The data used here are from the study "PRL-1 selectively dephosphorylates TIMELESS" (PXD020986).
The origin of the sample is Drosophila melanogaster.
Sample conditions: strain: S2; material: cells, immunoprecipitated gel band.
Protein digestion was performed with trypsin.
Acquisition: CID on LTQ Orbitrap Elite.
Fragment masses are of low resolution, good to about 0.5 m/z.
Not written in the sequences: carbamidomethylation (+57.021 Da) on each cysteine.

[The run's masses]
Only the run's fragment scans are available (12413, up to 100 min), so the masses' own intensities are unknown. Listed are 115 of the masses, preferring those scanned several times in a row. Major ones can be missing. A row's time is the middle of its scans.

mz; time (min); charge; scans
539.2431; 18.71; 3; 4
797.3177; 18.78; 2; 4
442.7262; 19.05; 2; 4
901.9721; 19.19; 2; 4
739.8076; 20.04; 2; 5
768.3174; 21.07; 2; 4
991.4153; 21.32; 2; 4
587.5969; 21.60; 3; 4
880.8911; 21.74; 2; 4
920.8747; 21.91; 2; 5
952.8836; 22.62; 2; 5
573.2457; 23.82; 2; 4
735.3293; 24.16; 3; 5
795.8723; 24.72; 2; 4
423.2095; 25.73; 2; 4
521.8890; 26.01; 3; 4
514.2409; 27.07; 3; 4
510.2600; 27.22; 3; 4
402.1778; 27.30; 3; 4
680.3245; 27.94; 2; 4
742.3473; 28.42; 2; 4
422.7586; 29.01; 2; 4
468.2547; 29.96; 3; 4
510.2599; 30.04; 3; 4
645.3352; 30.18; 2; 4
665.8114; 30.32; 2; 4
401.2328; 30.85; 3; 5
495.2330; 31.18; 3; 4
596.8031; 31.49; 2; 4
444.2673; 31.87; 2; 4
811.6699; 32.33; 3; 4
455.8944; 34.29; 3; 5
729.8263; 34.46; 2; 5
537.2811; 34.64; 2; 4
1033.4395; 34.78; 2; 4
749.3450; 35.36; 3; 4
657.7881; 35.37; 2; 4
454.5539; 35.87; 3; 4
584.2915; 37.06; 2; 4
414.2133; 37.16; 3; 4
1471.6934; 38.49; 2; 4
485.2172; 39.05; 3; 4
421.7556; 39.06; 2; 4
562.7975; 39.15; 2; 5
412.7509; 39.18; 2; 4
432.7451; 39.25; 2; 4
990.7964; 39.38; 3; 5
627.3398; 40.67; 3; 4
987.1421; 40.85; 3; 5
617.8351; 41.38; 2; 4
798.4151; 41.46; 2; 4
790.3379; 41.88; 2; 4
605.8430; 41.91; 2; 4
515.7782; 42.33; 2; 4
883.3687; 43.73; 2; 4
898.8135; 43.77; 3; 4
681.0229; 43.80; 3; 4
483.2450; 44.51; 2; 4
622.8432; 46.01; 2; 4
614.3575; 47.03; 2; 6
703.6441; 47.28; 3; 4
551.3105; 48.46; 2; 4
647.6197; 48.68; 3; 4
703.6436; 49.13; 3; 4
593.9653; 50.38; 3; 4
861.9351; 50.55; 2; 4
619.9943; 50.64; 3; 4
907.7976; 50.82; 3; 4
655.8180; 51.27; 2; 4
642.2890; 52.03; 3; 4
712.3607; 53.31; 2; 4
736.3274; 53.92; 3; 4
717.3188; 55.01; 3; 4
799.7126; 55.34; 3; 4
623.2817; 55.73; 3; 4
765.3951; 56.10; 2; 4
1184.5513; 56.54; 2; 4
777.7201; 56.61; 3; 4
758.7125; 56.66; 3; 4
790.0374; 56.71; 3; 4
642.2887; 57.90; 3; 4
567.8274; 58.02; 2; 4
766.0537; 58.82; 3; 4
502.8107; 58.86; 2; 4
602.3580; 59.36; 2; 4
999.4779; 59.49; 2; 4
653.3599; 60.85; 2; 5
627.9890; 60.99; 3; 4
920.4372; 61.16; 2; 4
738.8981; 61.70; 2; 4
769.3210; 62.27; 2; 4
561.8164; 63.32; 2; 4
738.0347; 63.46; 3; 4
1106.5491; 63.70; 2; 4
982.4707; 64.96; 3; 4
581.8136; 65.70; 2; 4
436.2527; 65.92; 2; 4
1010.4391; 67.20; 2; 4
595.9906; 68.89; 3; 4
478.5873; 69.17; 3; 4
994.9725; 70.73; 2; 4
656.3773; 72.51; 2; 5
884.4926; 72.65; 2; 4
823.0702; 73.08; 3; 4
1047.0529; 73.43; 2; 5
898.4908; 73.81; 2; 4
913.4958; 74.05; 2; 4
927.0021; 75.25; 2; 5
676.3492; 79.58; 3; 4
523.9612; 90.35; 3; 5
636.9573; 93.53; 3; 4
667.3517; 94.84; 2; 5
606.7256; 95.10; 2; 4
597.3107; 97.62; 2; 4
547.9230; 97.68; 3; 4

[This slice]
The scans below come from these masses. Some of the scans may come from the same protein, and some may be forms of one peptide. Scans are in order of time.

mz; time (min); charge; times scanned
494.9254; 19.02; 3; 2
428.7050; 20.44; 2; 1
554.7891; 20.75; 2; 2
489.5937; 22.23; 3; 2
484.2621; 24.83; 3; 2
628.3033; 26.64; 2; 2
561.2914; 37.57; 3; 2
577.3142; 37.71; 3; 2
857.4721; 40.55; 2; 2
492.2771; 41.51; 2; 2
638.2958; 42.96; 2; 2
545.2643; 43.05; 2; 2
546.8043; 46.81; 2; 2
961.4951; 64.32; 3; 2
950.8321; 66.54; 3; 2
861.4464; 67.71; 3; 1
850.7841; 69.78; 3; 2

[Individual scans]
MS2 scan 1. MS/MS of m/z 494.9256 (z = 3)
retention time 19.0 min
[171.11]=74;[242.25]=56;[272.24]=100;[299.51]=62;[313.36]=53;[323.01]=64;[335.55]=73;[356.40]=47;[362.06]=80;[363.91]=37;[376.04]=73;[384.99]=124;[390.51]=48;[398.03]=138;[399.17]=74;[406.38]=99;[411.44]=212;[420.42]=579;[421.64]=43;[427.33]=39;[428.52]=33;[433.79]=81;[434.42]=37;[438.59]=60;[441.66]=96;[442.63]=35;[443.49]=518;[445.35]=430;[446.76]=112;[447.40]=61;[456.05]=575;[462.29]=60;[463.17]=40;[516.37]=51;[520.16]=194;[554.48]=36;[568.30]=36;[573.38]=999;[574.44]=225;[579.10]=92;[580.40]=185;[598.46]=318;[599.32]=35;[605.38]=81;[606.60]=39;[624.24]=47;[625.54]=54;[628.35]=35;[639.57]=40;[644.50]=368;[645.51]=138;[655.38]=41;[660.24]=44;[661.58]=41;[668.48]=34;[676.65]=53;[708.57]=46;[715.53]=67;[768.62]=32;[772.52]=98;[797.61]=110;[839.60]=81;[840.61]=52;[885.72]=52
Annotated peaks: 384.99 (b8^2); 411.44 (b9-H2O^2); 420.42 (b9^2); 427.33 (y4-H2O); 443.49 (y10^2); 445.35 (y4); 446.76 (b10-H2O^2); 456.05 (b10^2); 516.37 (y5); 520.16 (b12^2); 573.38 (y6); 574.44 (y6+i); 579.10 (y13^2); 580.40 (b6-H2O); 598.46 (b6); 599.32 (b6+i); 644.50 (y7); 645.51 (y7+i); 715.53 (y8); 768.62 (b8); 772.52 (y9); 839.60 (b9); 840.61 (b9+i)
Top hit: LGRP[+15.9949]GTP[+15.9949]GAAGAP[+15.9949]GQK (confidence 70%)
Source protein: Collagen alpha-1(IV) chain (Col4a1, P08120), if the peptide is right

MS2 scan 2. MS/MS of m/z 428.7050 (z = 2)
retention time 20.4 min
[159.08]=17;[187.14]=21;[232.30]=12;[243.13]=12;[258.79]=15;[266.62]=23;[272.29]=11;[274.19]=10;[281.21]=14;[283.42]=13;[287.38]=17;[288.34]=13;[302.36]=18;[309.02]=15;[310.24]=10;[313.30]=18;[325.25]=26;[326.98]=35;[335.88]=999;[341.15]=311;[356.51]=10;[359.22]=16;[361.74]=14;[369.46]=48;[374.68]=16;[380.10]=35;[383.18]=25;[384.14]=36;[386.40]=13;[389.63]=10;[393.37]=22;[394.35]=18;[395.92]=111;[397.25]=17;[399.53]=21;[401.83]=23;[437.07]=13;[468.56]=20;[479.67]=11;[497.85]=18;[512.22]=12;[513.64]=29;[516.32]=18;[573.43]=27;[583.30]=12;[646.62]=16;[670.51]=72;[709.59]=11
Annotated peaks: 187.14 (b2); 335.88 (y6^2); 341.15 (b4); 369.46 (y3); 573.43 (y5); 670.51 (y6)
Top hit: GEPGFHGR (confidence 98%)
Source protein: Collagen alpha-1(IV) chain (Col4a1, P08120)

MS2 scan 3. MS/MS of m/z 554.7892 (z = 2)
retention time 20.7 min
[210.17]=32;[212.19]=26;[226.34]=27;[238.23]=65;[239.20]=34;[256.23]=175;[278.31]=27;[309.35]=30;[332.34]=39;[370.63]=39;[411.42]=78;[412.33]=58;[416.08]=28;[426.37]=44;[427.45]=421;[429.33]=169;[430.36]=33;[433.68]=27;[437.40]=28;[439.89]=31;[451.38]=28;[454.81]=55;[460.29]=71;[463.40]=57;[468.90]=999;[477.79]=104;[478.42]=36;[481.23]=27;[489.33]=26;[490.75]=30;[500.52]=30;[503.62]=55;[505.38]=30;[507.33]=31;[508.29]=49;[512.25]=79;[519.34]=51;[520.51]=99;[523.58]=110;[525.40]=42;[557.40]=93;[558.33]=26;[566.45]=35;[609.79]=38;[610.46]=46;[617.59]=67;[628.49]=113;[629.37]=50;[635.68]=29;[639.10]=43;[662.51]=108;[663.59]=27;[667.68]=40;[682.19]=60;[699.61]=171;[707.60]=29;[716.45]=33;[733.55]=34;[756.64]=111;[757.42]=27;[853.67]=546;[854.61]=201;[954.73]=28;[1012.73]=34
Annotated peaks: 238.23 (b3-H2O); 256.23 (b3); 332.34 (y3); 411.42 (y4-H2O); 427.45 (y10^2); 429.33 (y4); 430.36 (y4+i); 463.40 (b6-H2O); 468.90 (y11-H2O^2); 477.79 (y11^2); 481.23 (b6); 500.52 (y5); 557.40 (y6); 558.33 (y6+i); 628.49 (y7); 629.37 (y7+i); 662.51 (b9-H2O); 663.59 (b9-H2O+i); 699.61 (y8); 756.64 (y9); 853.67 (y10); 854.61 (y10+i); 954.73 (y11)
Top hit: PGTPGAAGAPGQK (confidence 99%)
Source protein: Collagen alpha-1(IV) chain (Col4a1, P08120)

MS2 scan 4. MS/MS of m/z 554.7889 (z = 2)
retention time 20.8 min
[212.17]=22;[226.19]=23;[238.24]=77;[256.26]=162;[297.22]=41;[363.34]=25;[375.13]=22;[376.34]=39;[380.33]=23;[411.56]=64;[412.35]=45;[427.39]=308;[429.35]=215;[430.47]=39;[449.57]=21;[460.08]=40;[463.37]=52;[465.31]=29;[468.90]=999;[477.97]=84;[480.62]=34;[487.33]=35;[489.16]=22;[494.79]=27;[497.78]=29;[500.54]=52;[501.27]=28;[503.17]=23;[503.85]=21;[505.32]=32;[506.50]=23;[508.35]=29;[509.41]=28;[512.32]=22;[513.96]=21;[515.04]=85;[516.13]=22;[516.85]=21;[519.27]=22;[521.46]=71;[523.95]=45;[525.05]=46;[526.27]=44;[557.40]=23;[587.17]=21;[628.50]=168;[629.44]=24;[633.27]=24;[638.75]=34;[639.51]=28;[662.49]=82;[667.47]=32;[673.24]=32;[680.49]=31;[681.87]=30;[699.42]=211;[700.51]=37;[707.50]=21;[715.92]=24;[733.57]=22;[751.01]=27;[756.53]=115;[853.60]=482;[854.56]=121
Same precursor as scan 3 and at about the same time. Recurring here: that scan's y5, y6, y7, y8, y9, y10, y10^2 and y11^2.
Annotated peaks: 238.24 (b3-H2O); 256.26 (b3); 427.39 (y10^2); 429.35 (y4); 430.47 (y4+i); 463.37 (b6-H2O); 468.90 (y11-H2O^2); 477.97 (y11^2); 500.54 (y5); 557.40 (y6); 628.50 (y7); 629.44 (y7+i); 662.49 (b9-H2O); 680.49 (b9); 699.42 (y8); 700.51 (y8+i); 756.53 (y9); 853.60 (y10); 854.56 (y10+i)
Top hit: PGTPGAAGAPGQK (confidence 99%)
Source protein: Collagen alpha-1(IV) chain (Col4a1, P08120)

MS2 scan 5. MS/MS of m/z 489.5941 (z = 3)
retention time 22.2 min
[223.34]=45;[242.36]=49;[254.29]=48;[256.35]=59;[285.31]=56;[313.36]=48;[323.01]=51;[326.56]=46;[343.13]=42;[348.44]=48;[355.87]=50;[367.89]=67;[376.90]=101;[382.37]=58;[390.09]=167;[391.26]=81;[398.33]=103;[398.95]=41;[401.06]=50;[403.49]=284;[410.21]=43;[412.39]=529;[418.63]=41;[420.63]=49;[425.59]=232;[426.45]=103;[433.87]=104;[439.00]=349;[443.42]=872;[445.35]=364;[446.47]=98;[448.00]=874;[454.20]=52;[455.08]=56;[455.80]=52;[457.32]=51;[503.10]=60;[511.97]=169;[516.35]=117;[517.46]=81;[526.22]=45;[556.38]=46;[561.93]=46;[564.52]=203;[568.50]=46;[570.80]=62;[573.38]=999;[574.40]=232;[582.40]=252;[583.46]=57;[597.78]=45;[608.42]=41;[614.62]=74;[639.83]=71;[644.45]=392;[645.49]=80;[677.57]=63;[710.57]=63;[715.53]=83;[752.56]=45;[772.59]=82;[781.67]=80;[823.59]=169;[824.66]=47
Annotated peaks: 376.90 (b8^2); 403.49 (b9-H2O^2); 412.39 (b9^2); 439.00 (b10-H2O^2); 443.42 (y10^2); 445.35 (y4); 446.47 (y4+i); 448.00 (b10^2); 511.97 (b12^2); 516.35 (y5); 556.38 (y6-NH3); 564.52 (b6-H2O); 568.50 (b13^2); 573.38 (y6); 574.40 (y6+i); 582.40 (b6); 583.46 (b6+i); 644.45 (y7); 645.49 (y7+i); 715.53 (y8); 752.56 (b8); 772.59 (y9); 823.59 (b9); 824.66 (b9+i)
Top hit: LGRPGTP[+15.9949]GAAGAP[+15.9949]GQK (confidence 90%)
Source protein: Collagen alpha-1(IV) chain (Col4a1, P08120)

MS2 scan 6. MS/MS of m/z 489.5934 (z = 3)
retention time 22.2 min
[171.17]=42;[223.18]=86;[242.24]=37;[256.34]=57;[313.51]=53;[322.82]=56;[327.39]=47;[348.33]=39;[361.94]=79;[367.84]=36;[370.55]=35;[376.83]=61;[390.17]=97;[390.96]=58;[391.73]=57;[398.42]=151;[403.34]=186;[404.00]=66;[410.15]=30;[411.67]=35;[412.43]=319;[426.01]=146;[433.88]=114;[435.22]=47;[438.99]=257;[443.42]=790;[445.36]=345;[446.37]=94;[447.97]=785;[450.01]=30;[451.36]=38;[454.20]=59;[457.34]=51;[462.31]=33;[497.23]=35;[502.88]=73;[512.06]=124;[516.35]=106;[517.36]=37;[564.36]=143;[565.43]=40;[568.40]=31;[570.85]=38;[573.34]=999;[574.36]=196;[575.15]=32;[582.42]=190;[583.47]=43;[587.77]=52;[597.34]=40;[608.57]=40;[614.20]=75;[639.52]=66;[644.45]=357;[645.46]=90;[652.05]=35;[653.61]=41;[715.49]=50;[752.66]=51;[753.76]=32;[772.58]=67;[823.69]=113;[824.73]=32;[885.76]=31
Same precursor as scan 5 and at about the same time. Recurring here: scan 5's b13^2, y4, y5, y6, y7, y8, y9 and y10^2.
Annotated peaks: 171.17 (b2); 223.18 (y4^2); 327.39 (b3); 376.83 (b8^2); 403.34 (b9-H2O^2); 412.43 (b9^2); 438.99 (b10-H2O^2); 443.42 (y10^2); 445.36 (y4); 446.37 (y4+i); 447.97 (b10^2); 512.06 (b12^2); 516.35 (y5); 517.36 (y5+i); 564.36 (b6-H2O); 568.40 (b13^2); 570.85 (y13^2); 573.34 (y6); 574.36 (y6+i); 582.42 (b6); 583.47 (b6+i); 644.45 (y7); 645.46 (y7+i); 715.49 (y8); 772.58 (y9)
Top hit: LGRPGTP[+15.9949]GAAGAP[+15.9949]GQK (confidence 90%)
Source protein: Collagen alpha-1(IV) chain (Col4a1, P08120)

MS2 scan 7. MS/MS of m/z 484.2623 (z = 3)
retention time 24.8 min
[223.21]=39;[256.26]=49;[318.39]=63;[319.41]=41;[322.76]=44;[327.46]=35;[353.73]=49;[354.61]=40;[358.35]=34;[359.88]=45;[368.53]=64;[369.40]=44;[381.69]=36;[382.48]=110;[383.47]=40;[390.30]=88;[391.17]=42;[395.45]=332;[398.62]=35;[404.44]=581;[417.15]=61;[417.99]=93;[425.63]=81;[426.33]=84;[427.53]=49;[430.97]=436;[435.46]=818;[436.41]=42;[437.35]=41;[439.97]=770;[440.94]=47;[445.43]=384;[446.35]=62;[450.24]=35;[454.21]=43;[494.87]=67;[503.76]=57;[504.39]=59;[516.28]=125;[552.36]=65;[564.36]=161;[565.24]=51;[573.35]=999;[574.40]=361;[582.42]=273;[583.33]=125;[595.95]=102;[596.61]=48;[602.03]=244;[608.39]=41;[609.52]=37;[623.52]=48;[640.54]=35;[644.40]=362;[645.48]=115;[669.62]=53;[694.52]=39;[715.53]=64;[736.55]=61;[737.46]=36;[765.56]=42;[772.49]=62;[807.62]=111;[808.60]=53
Compared with scan 6, this peptide measures about 15.99 Da lighter. Recurring here: that scan's b6, y4, y5, y6, y7, y8 and y9. Shifted by that mass, divided by the ion's charge: that scan's b9^2 to 404.44, b10^2 to 439.97, y10^2 to 435.46.
Annotated peaks: 358.35 (y8^2); 395.45 (b9-H2O^2); 404.44 (b9^2); 430.97 (b10-H2O^2); 435.46 (y10^2); 439.97 (b10^2); 445.43 (y4); 446.35 (y4+i); 516.28 (y5); 564.36 (b6-H2O); 565.24 (b6-H2O+i); 573.35 (y6); 574.40 (y6+i); 582.42 (b6); 583.33 (b6+i); 644.40 (y7); 645.48 (y7+i); 715.53 (y8); 736.55 (b8); 737.46 (b8+i); 772.49 (y9); 807.62 (b9); 808.60 (b9+i)
Top hit: LGRPGTPGAAGAP[+15.9949]GQK (confidence 70%)
Source protein: Collagen alpha-1(IV) chain (Col4a1, P08120), if the peptide is right

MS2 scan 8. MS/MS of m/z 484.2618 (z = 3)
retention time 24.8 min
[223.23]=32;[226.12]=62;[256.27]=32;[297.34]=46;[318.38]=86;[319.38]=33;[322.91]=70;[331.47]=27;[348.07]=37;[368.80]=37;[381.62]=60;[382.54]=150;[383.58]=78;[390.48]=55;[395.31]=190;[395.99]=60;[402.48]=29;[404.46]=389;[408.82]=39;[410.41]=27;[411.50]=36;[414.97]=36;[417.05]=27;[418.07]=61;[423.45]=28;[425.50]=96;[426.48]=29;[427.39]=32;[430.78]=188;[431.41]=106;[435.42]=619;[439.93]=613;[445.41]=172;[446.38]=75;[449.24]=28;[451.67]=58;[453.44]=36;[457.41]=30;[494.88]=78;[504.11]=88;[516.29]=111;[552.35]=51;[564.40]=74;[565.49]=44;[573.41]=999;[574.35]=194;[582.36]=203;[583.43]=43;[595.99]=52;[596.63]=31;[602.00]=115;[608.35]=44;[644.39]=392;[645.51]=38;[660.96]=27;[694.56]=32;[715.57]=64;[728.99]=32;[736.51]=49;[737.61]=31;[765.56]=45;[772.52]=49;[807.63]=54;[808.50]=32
Annotated peaks: -
Top hit: no reliable match

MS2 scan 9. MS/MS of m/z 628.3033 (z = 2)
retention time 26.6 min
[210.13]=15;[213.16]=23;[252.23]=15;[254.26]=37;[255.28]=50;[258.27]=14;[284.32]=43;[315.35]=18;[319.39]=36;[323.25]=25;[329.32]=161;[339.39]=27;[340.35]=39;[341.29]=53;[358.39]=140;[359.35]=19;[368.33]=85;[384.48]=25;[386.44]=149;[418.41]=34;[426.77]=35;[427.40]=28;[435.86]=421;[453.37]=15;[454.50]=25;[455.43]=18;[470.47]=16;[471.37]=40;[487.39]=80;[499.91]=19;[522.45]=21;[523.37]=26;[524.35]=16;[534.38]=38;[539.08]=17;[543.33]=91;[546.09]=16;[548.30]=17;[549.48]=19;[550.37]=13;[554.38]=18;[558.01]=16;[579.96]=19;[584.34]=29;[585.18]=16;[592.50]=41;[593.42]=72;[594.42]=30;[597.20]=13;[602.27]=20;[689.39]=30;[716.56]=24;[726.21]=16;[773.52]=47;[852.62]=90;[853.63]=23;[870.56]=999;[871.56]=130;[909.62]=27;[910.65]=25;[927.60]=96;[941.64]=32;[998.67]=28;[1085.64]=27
Annotated peaks: 329.32 (y3); 358.39 (a5); 368.33 (b5-H2O); 386.44 (b5); 435.86 (y9^2); 471.37 (y10^2); 487.39 (y5); 522.45 (b7-H2O); 543.33 (y12^2); 584.34 (y6-H2O); 716.56 (y7); 773.52 (y8); 852.62 (y9-H2O); 853.63 (y9-H2O+i); 870.56 (y9); 871.56 (y9+i); 909.62 (b11-H2O); 927.60 (b11); 941.64 (y10); 998.67 (y11); 1085.64 (y12)
Top hit: GLSGAPGNDGTPGR (confidence 99%)
Source protein: Collagen alpha-1(IV) chain (Col4a1, P08120)

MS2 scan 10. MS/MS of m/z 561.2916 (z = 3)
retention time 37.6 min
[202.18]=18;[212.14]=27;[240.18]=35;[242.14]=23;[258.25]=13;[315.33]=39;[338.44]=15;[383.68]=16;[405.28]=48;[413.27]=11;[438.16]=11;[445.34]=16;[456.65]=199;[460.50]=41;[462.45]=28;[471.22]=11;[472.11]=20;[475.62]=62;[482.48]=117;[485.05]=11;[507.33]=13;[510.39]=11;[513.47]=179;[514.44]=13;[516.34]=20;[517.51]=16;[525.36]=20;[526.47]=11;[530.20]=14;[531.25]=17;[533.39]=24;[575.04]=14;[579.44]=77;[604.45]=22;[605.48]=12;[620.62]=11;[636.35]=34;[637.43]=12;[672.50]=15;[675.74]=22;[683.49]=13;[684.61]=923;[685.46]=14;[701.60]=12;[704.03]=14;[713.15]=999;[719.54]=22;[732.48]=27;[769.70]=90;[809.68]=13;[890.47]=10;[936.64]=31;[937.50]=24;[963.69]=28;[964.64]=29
Annotated peaks: 240.18 (b3-H2O); 405.28 (y8^2); 456.65 (y14^3); 482.48 (y10^2); 513.47 (y16^3); 579.44 (y12^2); 684.61 (y14^2); 713.15 (y15^2); 719.54 (b8); 769.70 (y16^2); 963.69 (y10)
Top hit: GSIGPIGHPGPPGPEGQK (confidence 90%)
Source protein: Collagen alpha-1(IV) chain (Col4a1, P08120)

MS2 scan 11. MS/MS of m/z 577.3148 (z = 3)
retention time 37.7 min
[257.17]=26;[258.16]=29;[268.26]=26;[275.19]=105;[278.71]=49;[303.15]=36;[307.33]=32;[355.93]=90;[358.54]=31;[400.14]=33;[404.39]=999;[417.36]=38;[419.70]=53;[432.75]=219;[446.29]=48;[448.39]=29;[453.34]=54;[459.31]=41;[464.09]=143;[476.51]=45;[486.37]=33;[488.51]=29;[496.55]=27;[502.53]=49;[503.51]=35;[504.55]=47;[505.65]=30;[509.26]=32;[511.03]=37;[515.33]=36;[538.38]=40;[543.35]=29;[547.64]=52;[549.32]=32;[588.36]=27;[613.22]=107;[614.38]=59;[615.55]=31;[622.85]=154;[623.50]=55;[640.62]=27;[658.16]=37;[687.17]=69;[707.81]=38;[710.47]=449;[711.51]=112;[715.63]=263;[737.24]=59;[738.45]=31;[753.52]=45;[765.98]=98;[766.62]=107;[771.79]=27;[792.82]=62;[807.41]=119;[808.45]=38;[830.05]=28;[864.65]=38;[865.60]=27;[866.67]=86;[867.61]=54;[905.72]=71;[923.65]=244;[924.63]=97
Annotated peaks: 355.93 (y8^2); 404.39 (y9^2); 432.75 (y10^2); 459.31 (y5); 486.37 (b6); 613.22 (y7); 622.85 (y14^2); 710.47 (y8); 711.51 (y8+i); 715.63 (y16^2); 753.52 (b9); 765.98 (y17^2); 807.41 (y9); 808.45 (y9+i); 830.05 (y19^2); 864.65 (y10); 865.60 (y10+i); 866.67 (b10); 867.61 (b10+i); 923.65 (b11); 924.63 (b11+i)
Top hit: AGATGKPGLLGPPGPP[+15.9949]GGGR (confidence 70%)
Source protein: Collagen alpha-1(IV) chain (Col4a1, P08120), if the peptide is right

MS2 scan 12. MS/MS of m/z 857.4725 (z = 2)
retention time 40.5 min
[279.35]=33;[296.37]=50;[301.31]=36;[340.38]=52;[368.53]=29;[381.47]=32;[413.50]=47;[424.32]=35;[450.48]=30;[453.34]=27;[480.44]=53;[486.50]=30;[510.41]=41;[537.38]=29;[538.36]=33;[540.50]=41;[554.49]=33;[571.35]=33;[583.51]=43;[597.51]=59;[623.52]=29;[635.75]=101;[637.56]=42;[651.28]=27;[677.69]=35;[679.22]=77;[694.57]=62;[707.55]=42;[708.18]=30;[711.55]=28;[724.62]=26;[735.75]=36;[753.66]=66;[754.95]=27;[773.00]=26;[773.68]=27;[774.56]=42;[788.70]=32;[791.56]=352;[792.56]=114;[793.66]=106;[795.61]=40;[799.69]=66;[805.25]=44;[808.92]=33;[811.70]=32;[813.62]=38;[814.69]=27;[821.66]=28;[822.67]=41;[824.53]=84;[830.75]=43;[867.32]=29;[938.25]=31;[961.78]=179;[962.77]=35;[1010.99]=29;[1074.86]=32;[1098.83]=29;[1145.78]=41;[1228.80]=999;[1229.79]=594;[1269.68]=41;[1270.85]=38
Annotated peaks: 301.31 (b4); 340.38 (b5-H2O); 486.50 (b6); 540.50 (y6); 583.51 (b7); 597.51 (y7); 623.52 (b8-NH3); 694.57 (y8); 707.55 (y16^2); 753.66 (b9); 773.68 (y9-H2O); 774.56 (y9-NH3); 791.56 (y9); 792.56 (y9+i); 961.78 (y11); 962.77 (y11+i); 1074.86 (y12); 1228.80 (y14); 1229.79 (y14+i)
Top hit: AGATGKPGLLGPPGPPGGGR (confidence 99%)
Source protein: Collagen alpha-1(IV) chain (Col4a1, P08120)

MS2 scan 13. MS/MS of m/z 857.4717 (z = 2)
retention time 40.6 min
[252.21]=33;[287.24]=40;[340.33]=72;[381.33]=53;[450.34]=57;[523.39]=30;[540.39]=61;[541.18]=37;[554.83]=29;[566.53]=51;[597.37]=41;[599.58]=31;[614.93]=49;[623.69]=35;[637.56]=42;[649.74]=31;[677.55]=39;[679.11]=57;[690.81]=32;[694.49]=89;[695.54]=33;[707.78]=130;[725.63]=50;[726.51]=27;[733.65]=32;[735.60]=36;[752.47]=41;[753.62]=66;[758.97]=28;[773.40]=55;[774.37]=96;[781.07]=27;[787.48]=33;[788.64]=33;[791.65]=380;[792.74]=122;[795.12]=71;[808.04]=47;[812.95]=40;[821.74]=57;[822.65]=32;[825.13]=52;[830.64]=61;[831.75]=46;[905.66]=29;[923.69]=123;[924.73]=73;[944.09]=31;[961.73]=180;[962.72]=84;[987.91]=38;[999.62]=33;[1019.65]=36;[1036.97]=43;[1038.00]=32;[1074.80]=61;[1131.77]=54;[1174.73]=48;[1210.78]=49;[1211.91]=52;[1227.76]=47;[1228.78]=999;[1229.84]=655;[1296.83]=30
Same precursor as scan 12 and at about the same time. Shared peaks include scan 12's y6, y7, y8, y9, y11, y12, y14 and y16^2.
Annotated peaks: 340.33 (b5-H2O); 523.39 (y6-NH3); 540.39 (y6); 597.37 (y7); 677.55 (y8-NH3); 679.11 (y15^2); 694.49 (y8); 695.54 (y8+i); 707.78 (y16^2); 725.63 (a9); 735.60 (b9-H2O); 753.62 (b9); 791.65 (y9); 792.74 (y9+i); 905.66 (b11-H2O); 923.69 (b11); 924.73 (b11+i); 961.73 (y11); 962.72 (y11+i); 1074.80 (y12); 1131.77 (y13); 1174.73 (b14); 1210.78 (y14-H2O); 1228.78 (y14); 1229.84 (y14+i)
Top hit: AGATGKPGLLGPPGPPGGGR (confidence 99%)
Source protein: Collagen alpha-1(IV) chain (Col4a1, P08120)

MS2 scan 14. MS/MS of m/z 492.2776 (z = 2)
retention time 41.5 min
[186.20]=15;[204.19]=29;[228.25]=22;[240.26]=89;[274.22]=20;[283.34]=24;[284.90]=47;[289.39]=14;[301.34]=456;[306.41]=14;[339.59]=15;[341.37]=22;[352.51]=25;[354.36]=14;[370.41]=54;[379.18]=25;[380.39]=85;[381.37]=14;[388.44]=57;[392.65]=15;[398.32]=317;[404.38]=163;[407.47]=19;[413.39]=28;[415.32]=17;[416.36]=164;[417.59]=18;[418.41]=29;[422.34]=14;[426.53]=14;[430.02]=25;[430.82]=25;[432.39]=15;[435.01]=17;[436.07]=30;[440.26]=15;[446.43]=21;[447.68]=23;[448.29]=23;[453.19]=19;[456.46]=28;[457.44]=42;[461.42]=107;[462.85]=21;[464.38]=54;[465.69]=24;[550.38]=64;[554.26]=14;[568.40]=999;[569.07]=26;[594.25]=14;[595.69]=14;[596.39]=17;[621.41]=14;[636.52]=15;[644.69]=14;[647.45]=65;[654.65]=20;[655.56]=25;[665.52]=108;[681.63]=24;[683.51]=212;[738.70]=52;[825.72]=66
Annotated peaks: 204.19 (y2); 228.25 (b3-H2O); 283.34 (y3-H2O); 301.34 (y3); 341.37 (y7^2); 398.32 (b5-H2O); 404.38 (y9-H2O^2); 413.39 (y9^2); 416.36 (b5); 568.40 (y6); 665.52 (b8-H2O); 681.63 (y7); 683.51 (b8); 738.70 (y8); 825.72 (y9)
Top hit: GTSGLPGIPGK (confidence 99%)
Source protein: Collagen alpha-1(IV) chain (Col4a1, P08120)

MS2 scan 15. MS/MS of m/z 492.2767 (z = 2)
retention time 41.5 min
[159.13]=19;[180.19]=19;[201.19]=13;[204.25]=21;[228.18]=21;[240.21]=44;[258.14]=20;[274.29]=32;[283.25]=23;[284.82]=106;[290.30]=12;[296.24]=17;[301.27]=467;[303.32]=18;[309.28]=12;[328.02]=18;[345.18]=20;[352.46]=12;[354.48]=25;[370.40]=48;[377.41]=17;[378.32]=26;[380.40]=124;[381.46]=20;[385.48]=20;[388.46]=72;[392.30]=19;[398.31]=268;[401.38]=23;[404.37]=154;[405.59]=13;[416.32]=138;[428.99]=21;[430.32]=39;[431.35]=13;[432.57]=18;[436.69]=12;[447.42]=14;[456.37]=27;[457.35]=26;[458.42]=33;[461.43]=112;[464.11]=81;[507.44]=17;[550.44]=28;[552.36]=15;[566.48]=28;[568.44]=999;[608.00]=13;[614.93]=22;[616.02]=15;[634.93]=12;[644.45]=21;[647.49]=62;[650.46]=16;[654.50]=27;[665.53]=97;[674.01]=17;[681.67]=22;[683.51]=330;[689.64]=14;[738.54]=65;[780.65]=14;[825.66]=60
Same precursor as scan 14 and at about the same time. Recurring here: scan 14's b5, b8, y2, y3, y6, y8 and y9.
Annotated peaks: 204.25 (y2); 228.18 (b3-H2O); 283.25 (y3-H2O); 284.82 (y6^2); 301.27 (y3); 398.31 (b5-H2O); 404.37 (y9-H2O^2); 416.32 (b5); 464.11 (y10^2); 550.44 (y6-H2O); 568.44 (y6); 665.53 (b8-H2O); 683.51 (b8); 738.54 (y8); 825.66 (y9)
Top hit: GTSGLPGIPGK (confidence 99%)
Source protein: Collagen alpha-1(IV) chain (Col4a1, P08120)

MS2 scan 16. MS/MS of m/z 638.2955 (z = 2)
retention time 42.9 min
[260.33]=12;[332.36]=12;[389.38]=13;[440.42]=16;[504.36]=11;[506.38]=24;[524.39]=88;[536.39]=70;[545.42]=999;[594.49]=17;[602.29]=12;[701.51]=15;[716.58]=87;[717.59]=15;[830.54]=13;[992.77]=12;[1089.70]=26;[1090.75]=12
Annotated peaks: 260.33 (y2); 389.38 (y3); 504.36 (y4); 536.39 (y10-H2O^2); 545.42 (y10^2); 830.54 (y7-H2O); 1089.70 (y10); 1090.75 (y10+i)
Top hit: GEPGSCALDEIK (confidence 90%)
Source protein: Collagen alpha-1(IV) chain (Col4a1, P08120)

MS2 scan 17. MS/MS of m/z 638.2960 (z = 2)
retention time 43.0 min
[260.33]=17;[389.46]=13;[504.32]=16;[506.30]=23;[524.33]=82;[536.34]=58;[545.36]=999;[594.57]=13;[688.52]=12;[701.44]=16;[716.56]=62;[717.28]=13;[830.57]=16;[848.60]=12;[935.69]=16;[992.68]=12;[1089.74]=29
Same precursor as scan 16 and at about the same time. Shared peaks include that scan's y2, y3, y10 and y10^2.
Annotated peaks: 260.33 (y2); 389.46 (y3); 536.34 (y10-H2O^2); 545.36 (y10^2); 830.57 (y7-H2O); 1089.74 (y10)
Top hit: GEPGSCALDEIK (confidence 99%)
Source protein: Collagen alpha-1(IV) chain (Col4a1, P08120)

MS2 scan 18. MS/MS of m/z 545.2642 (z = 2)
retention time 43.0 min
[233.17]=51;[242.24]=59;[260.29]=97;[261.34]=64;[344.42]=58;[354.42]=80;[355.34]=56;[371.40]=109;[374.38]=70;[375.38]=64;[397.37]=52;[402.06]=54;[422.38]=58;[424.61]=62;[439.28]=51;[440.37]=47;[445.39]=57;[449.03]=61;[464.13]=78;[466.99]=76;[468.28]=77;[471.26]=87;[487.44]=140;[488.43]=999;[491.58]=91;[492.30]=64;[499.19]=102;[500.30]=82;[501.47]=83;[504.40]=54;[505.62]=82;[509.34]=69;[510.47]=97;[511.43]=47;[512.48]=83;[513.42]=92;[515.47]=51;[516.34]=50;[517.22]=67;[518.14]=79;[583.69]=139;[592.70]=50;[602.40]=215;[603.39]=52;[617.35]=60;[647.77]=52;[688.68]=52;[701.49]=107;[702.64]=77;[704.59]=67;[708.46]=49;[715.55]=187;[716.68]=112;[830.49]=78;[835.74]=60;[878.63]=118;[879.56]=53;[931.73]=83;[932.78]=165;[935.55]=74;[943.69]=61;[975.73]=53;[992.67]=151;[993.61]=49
Annotated peaks: 260.29 (y2); 371.40 (y3-H2O); 374.38 (a4); 487.44 (y4-NH3); 504.40 (y4); 617.35 (y5); 688.68 (y6); 701.49 (b7); 935.55 (y8); 943.69 (b9); 992.67 (y9); 993.61 (y9+i)
Top hit: PGSCALDEIK (confidence 99%)
Source protein: Collagen alpha-1(IV) chain (Col4a1, P08120)

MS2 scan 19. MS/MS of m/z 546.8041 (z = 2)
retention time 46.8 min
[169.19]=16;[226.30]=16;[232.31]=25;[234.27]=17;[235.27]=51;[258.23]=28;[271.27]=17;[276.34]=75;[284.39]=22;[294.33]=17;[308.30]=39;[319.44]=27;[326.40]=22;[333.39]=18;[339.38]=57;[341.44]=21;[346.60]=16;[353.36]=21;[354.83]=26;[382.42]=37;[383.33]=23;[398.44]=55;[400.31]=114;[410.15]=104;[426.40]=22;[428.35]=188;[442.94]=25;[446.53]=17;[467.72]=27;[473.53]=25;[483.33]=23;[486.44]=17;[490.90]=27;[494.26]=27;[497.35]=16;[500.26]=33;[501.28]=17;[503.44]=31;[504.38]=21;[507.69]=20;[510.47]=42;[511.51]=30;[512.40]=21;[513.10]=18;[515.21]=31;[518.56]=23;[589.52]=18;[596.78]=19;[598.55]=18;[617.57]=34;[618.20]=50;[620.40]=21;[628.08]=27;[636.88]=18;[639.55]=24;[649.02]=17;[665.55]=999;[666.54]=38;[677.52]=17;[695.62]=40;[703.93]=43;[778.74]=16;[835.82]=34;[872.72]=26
Annotated peaks: 258.23 (b3); 284.39 (y3-NH3); 398.44 (y4); 400.31 (a5); 428.35 (b5); 511.51 (y5); 665.55 (y7); 666.54 (y7+i); 695.62 (b8)
Top hit: GAEGLPGIPGPK (confidence 99%)
Source protein: Collagen alpha-1(IV) chain (Col4a1, P08120)

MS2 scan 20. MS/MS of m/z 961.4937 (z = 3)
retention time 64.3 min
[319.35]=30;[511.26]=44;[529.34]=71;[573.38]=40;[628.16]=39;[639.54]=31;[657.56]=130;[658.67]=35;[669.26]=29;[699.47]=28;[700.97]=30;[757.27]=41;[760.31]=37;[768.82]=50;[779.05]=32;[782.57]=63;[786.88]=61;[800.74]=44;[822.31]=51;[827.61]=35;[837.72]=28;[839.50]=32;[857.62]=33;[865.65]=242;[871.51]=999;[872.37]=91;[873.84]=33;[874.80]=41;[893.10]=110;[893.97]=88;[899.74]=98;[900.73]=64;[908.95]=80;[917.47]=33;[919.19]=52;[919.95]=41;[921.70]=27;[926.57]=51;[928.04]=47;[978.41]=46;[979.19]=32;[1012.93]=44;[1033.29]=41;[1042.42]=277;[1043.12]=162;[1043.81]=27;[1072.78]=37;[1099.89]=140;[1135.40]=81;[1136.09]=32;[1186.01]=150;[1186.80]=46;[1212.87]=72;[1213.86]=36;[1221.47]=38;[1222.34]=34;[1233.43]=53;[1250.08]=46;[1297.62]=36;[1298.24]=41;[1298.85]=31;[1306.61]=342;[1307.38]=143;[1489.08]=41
Annotated peaks: 319.35 (y3); 639.54 (y6-H2O); 657.56 (y6); 658.67 (y6+i); 782.57 (b9-H2O); 871.51 (y25^3); 899.74 (y8); 900.73 (y8+i); 908.95 (y26^3); 1012.93 (y9); 1042.42 (y19^2); 1099.89 (y10); 1135.40 (y21^2); 1186.01 (y22^2); 1212.87 (y11); 1213.86 (y11+i); 1221.47 (y23^2); 1306.61 (y25^2)
Top hit: TGLP[+15.9949]GATGEP[+15.9949]GKP[+15.9949]ALCDLSLIEPLKGDK (confidence 65%)
Source protein: Collagen alpha-1(IV) chain (Col4a1, P08120), if the peptide is right

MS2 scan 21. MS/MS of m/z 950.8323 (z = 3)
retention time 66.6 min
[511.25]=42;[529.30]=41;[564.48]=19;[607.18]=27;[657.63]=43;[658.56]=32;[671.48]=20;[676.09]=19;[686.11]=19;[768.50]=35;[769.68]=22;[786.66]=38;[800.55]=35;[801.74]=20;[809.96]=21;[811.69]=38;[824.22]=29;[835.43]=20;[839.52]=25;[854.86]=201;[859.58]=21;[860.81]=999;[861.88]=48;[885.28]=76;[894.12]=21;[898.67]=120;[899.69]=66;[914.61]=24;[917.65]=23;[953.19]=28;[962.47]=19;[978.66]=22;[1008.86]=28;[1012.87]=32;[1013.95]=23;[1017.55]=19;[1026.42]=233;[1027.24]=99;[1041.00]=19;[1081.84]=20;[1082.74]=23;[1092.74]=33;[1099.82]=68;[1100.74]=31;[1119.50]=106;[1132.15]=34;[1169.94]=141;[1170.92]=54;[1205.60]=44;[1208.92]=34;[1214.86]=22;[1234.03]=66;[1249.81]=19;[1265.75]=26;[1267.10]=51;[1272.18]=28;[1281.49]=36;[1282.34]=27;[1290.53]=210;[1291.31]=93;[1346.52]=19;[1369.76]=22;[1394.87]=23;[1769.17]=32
Annotated peaks: 607.18 (y11^2); 657.63 (y6); 671.48 (b8); 768.50 (y7-H2O); 769.68 (y7-H2O+i); 786.66 (y7); 800.55 (b9); 801.74 (b9+i); 854.86 (y25-H2O^3); 860.81 (y25^3); 885.28 (y16^2); 1012.87 (y9); 1013.95 (y9+i); 1026.42 (y19^2); 1099.82 (y10); 1100.74 (y10+i); 1119.50 (y21^2); 1169.94 (y22^2); 1234.03 (y24^2); 1290.53 (y25^2); 1769.17 (y16)
Top hit: TGLP[+15.9949]GATGEPGKPALCDLSLIEPLKGDK (confidence 70%)
Source protein: Collagen alpha-1(IV) chain (Col4a1, P08120), if the peptide is right

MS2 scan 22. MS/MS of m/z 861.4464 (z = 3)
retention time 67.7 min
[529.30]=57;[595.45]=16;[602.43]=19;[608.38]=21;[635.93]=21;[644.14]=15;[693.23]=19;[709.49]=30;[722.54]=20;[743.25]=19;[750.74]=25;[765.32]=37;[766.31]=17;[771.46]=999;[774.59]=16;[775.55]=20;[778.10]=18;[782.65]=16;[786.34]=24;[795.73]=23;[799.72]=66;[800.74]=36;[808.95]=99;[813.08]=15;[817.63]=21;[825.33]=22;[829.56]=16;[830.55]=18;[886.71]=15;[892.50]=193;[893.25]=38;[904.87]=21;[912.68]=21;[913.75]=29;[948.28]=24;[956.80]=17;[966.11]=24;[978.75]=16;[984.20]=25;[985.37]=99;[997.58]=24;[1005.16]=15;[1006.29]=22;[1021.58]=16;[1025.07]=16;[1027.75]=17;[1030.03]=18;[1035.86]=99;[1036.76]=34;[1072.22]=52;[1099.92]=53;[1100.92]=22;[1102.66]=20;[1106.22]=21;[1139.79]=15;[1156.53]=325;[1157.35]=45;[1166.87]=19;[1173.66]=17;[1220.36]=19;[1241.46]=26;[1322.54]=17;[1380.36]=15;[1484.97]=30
Annotated peaks: 771.46 (y22^3); 799.72 (y7); 808.95 (y23^3); 912.68 (y8); 913.75 (b10); 985.37 (y18^2); 1035.86 (y19^2); 1099.92 (y21^2); 1156.53 (y22^2); 1241.46 (y24^2); 1484.97 (y13)
Top hit: TGLP[+15.9949]GATGEP[+15.9949]GKP[+15.9949]ALCDLSLIEPLK (confidence 70%)
Source protein: Collagen alpha-1(IV) chain (Col4a1, P08120), if the peptide is right

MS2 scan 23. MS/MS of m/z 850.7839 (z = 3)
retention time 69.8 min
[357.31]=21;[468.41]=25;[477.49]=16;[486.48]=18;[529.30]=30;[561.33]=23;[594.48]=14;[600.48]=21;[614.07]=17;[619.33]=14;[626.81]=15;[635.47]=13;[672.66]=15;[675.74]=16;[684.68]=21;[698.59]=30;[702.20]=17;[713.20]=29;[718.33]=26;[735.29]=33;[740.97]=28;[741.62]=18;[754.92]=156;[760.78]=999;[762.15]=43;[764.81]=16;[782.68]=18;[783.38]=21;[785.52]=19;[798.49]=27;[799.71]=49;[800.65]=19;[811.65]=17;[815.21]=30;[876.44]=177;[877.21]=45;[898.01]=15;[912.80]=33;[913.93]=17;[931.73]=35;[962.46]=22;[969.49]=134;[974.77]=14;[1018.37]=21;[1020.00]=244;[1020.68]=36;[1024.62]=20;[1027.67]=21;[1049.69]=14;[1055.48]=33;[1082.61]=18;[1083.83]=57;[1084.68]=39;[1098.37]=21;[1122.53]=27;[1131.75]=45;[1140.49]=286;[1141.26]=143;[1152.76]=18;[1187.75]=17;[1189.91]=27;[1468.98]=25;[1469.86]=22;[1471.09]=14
Annotated peaks: 468.41 (y4-H2O); 760.78 (y22^3); 876.44 (b18^2 or y16^2); 969.49 (y18^2); 1020.00 (y19^2); 1027.67 (y9); 1083.83 (y21^2); 1140.49 (y22^2); 1468.98 (y13); 1469.86 (y13+i)
Top hit: TGLP[+15.9949]GATGEPGKPALCDLSLIEPLK (confidence 85%)
Source protein: Collagen alpha-1(IV) chain (Col4a1, P08120)

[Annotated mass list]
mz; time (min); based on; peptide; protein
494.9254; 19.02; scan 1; LGRP[+15.9949]GTP[+15.9949]GAAGAP[+15.9949]GQK (uncertain); Col4a1, if the peptide is right
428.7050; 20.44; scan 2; GEPGFHGR; Col4a1
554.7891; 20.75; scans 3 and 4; PGTPGAAGAPGQK; Col4a1
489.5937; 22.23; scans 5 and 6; LGRPGTP[+15.9949]GAAGAP[+15.9949]GQK; Col4a1
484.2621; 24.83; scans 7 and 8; LGRPGTPGAAGAP[+15.9949]GQK (uncertain); Col4a1, if the peptide is right
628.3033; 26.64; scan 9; GLSGAPGNDGTPGR; Col4a1
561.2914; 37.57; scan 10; GSIGPIGHPGPPGPEGQK; Col4a1
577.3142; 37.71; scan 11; AGATGKPGLLGPPGPP[+15.9949]GGGR (uncertain); Col4a1, if the peptide is right
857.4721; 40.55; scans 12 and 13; AGATGKPGLLGPPGPPGGGR; Col4a1
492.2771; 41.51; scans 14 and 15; GTSGLPGIPGK; Col4a1
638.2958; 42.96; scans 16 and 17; GEPGSCALDEIK; Col4a1
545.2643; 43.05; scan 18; PGSCALDEIK; Col4a1
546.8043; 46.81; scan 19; GAEGLPGIPGPK; Col4a1
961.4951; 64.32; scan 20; TGLP[+15.9949]GATGEP[+15.9949]GKP[+15.9949]ALCDLSLIEPLKGDK (uncertain); Col4a1, if the peptide is right
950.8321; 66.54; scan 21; TGLP[+15.9949]GATGEPGKPALCDLSLIEPLKGDK (uncertain); Col4a1, if the peptide is right
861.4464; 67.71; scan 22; TGLP[+15.9949]GATGEP[+15.9949]GKP[+15.9949]ALCDLSLIEPLK (uncertain); Col4a1, if the peptide is right
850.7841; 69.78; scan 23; TGLP[+15.9949]GATGEPGKPALCDLSLIEPLK; Col4a1

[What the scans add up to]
- Scans 2, 3, 4, 5, 6, 9, 10, 12, 13, 14, 15, 16, 17, 18, 19 and 23: 11 peptides of Collagen alpha-1(IV) chain (Col4a1, P08120). These scans cover residues 378-397, 467-484, 530-545, 582-592, 629-653, 672-683, 693-706, 722-729 and 746-757 of its 1779 residues. Scans 1, 7, 11, 20, 21 and 22 may belong here too.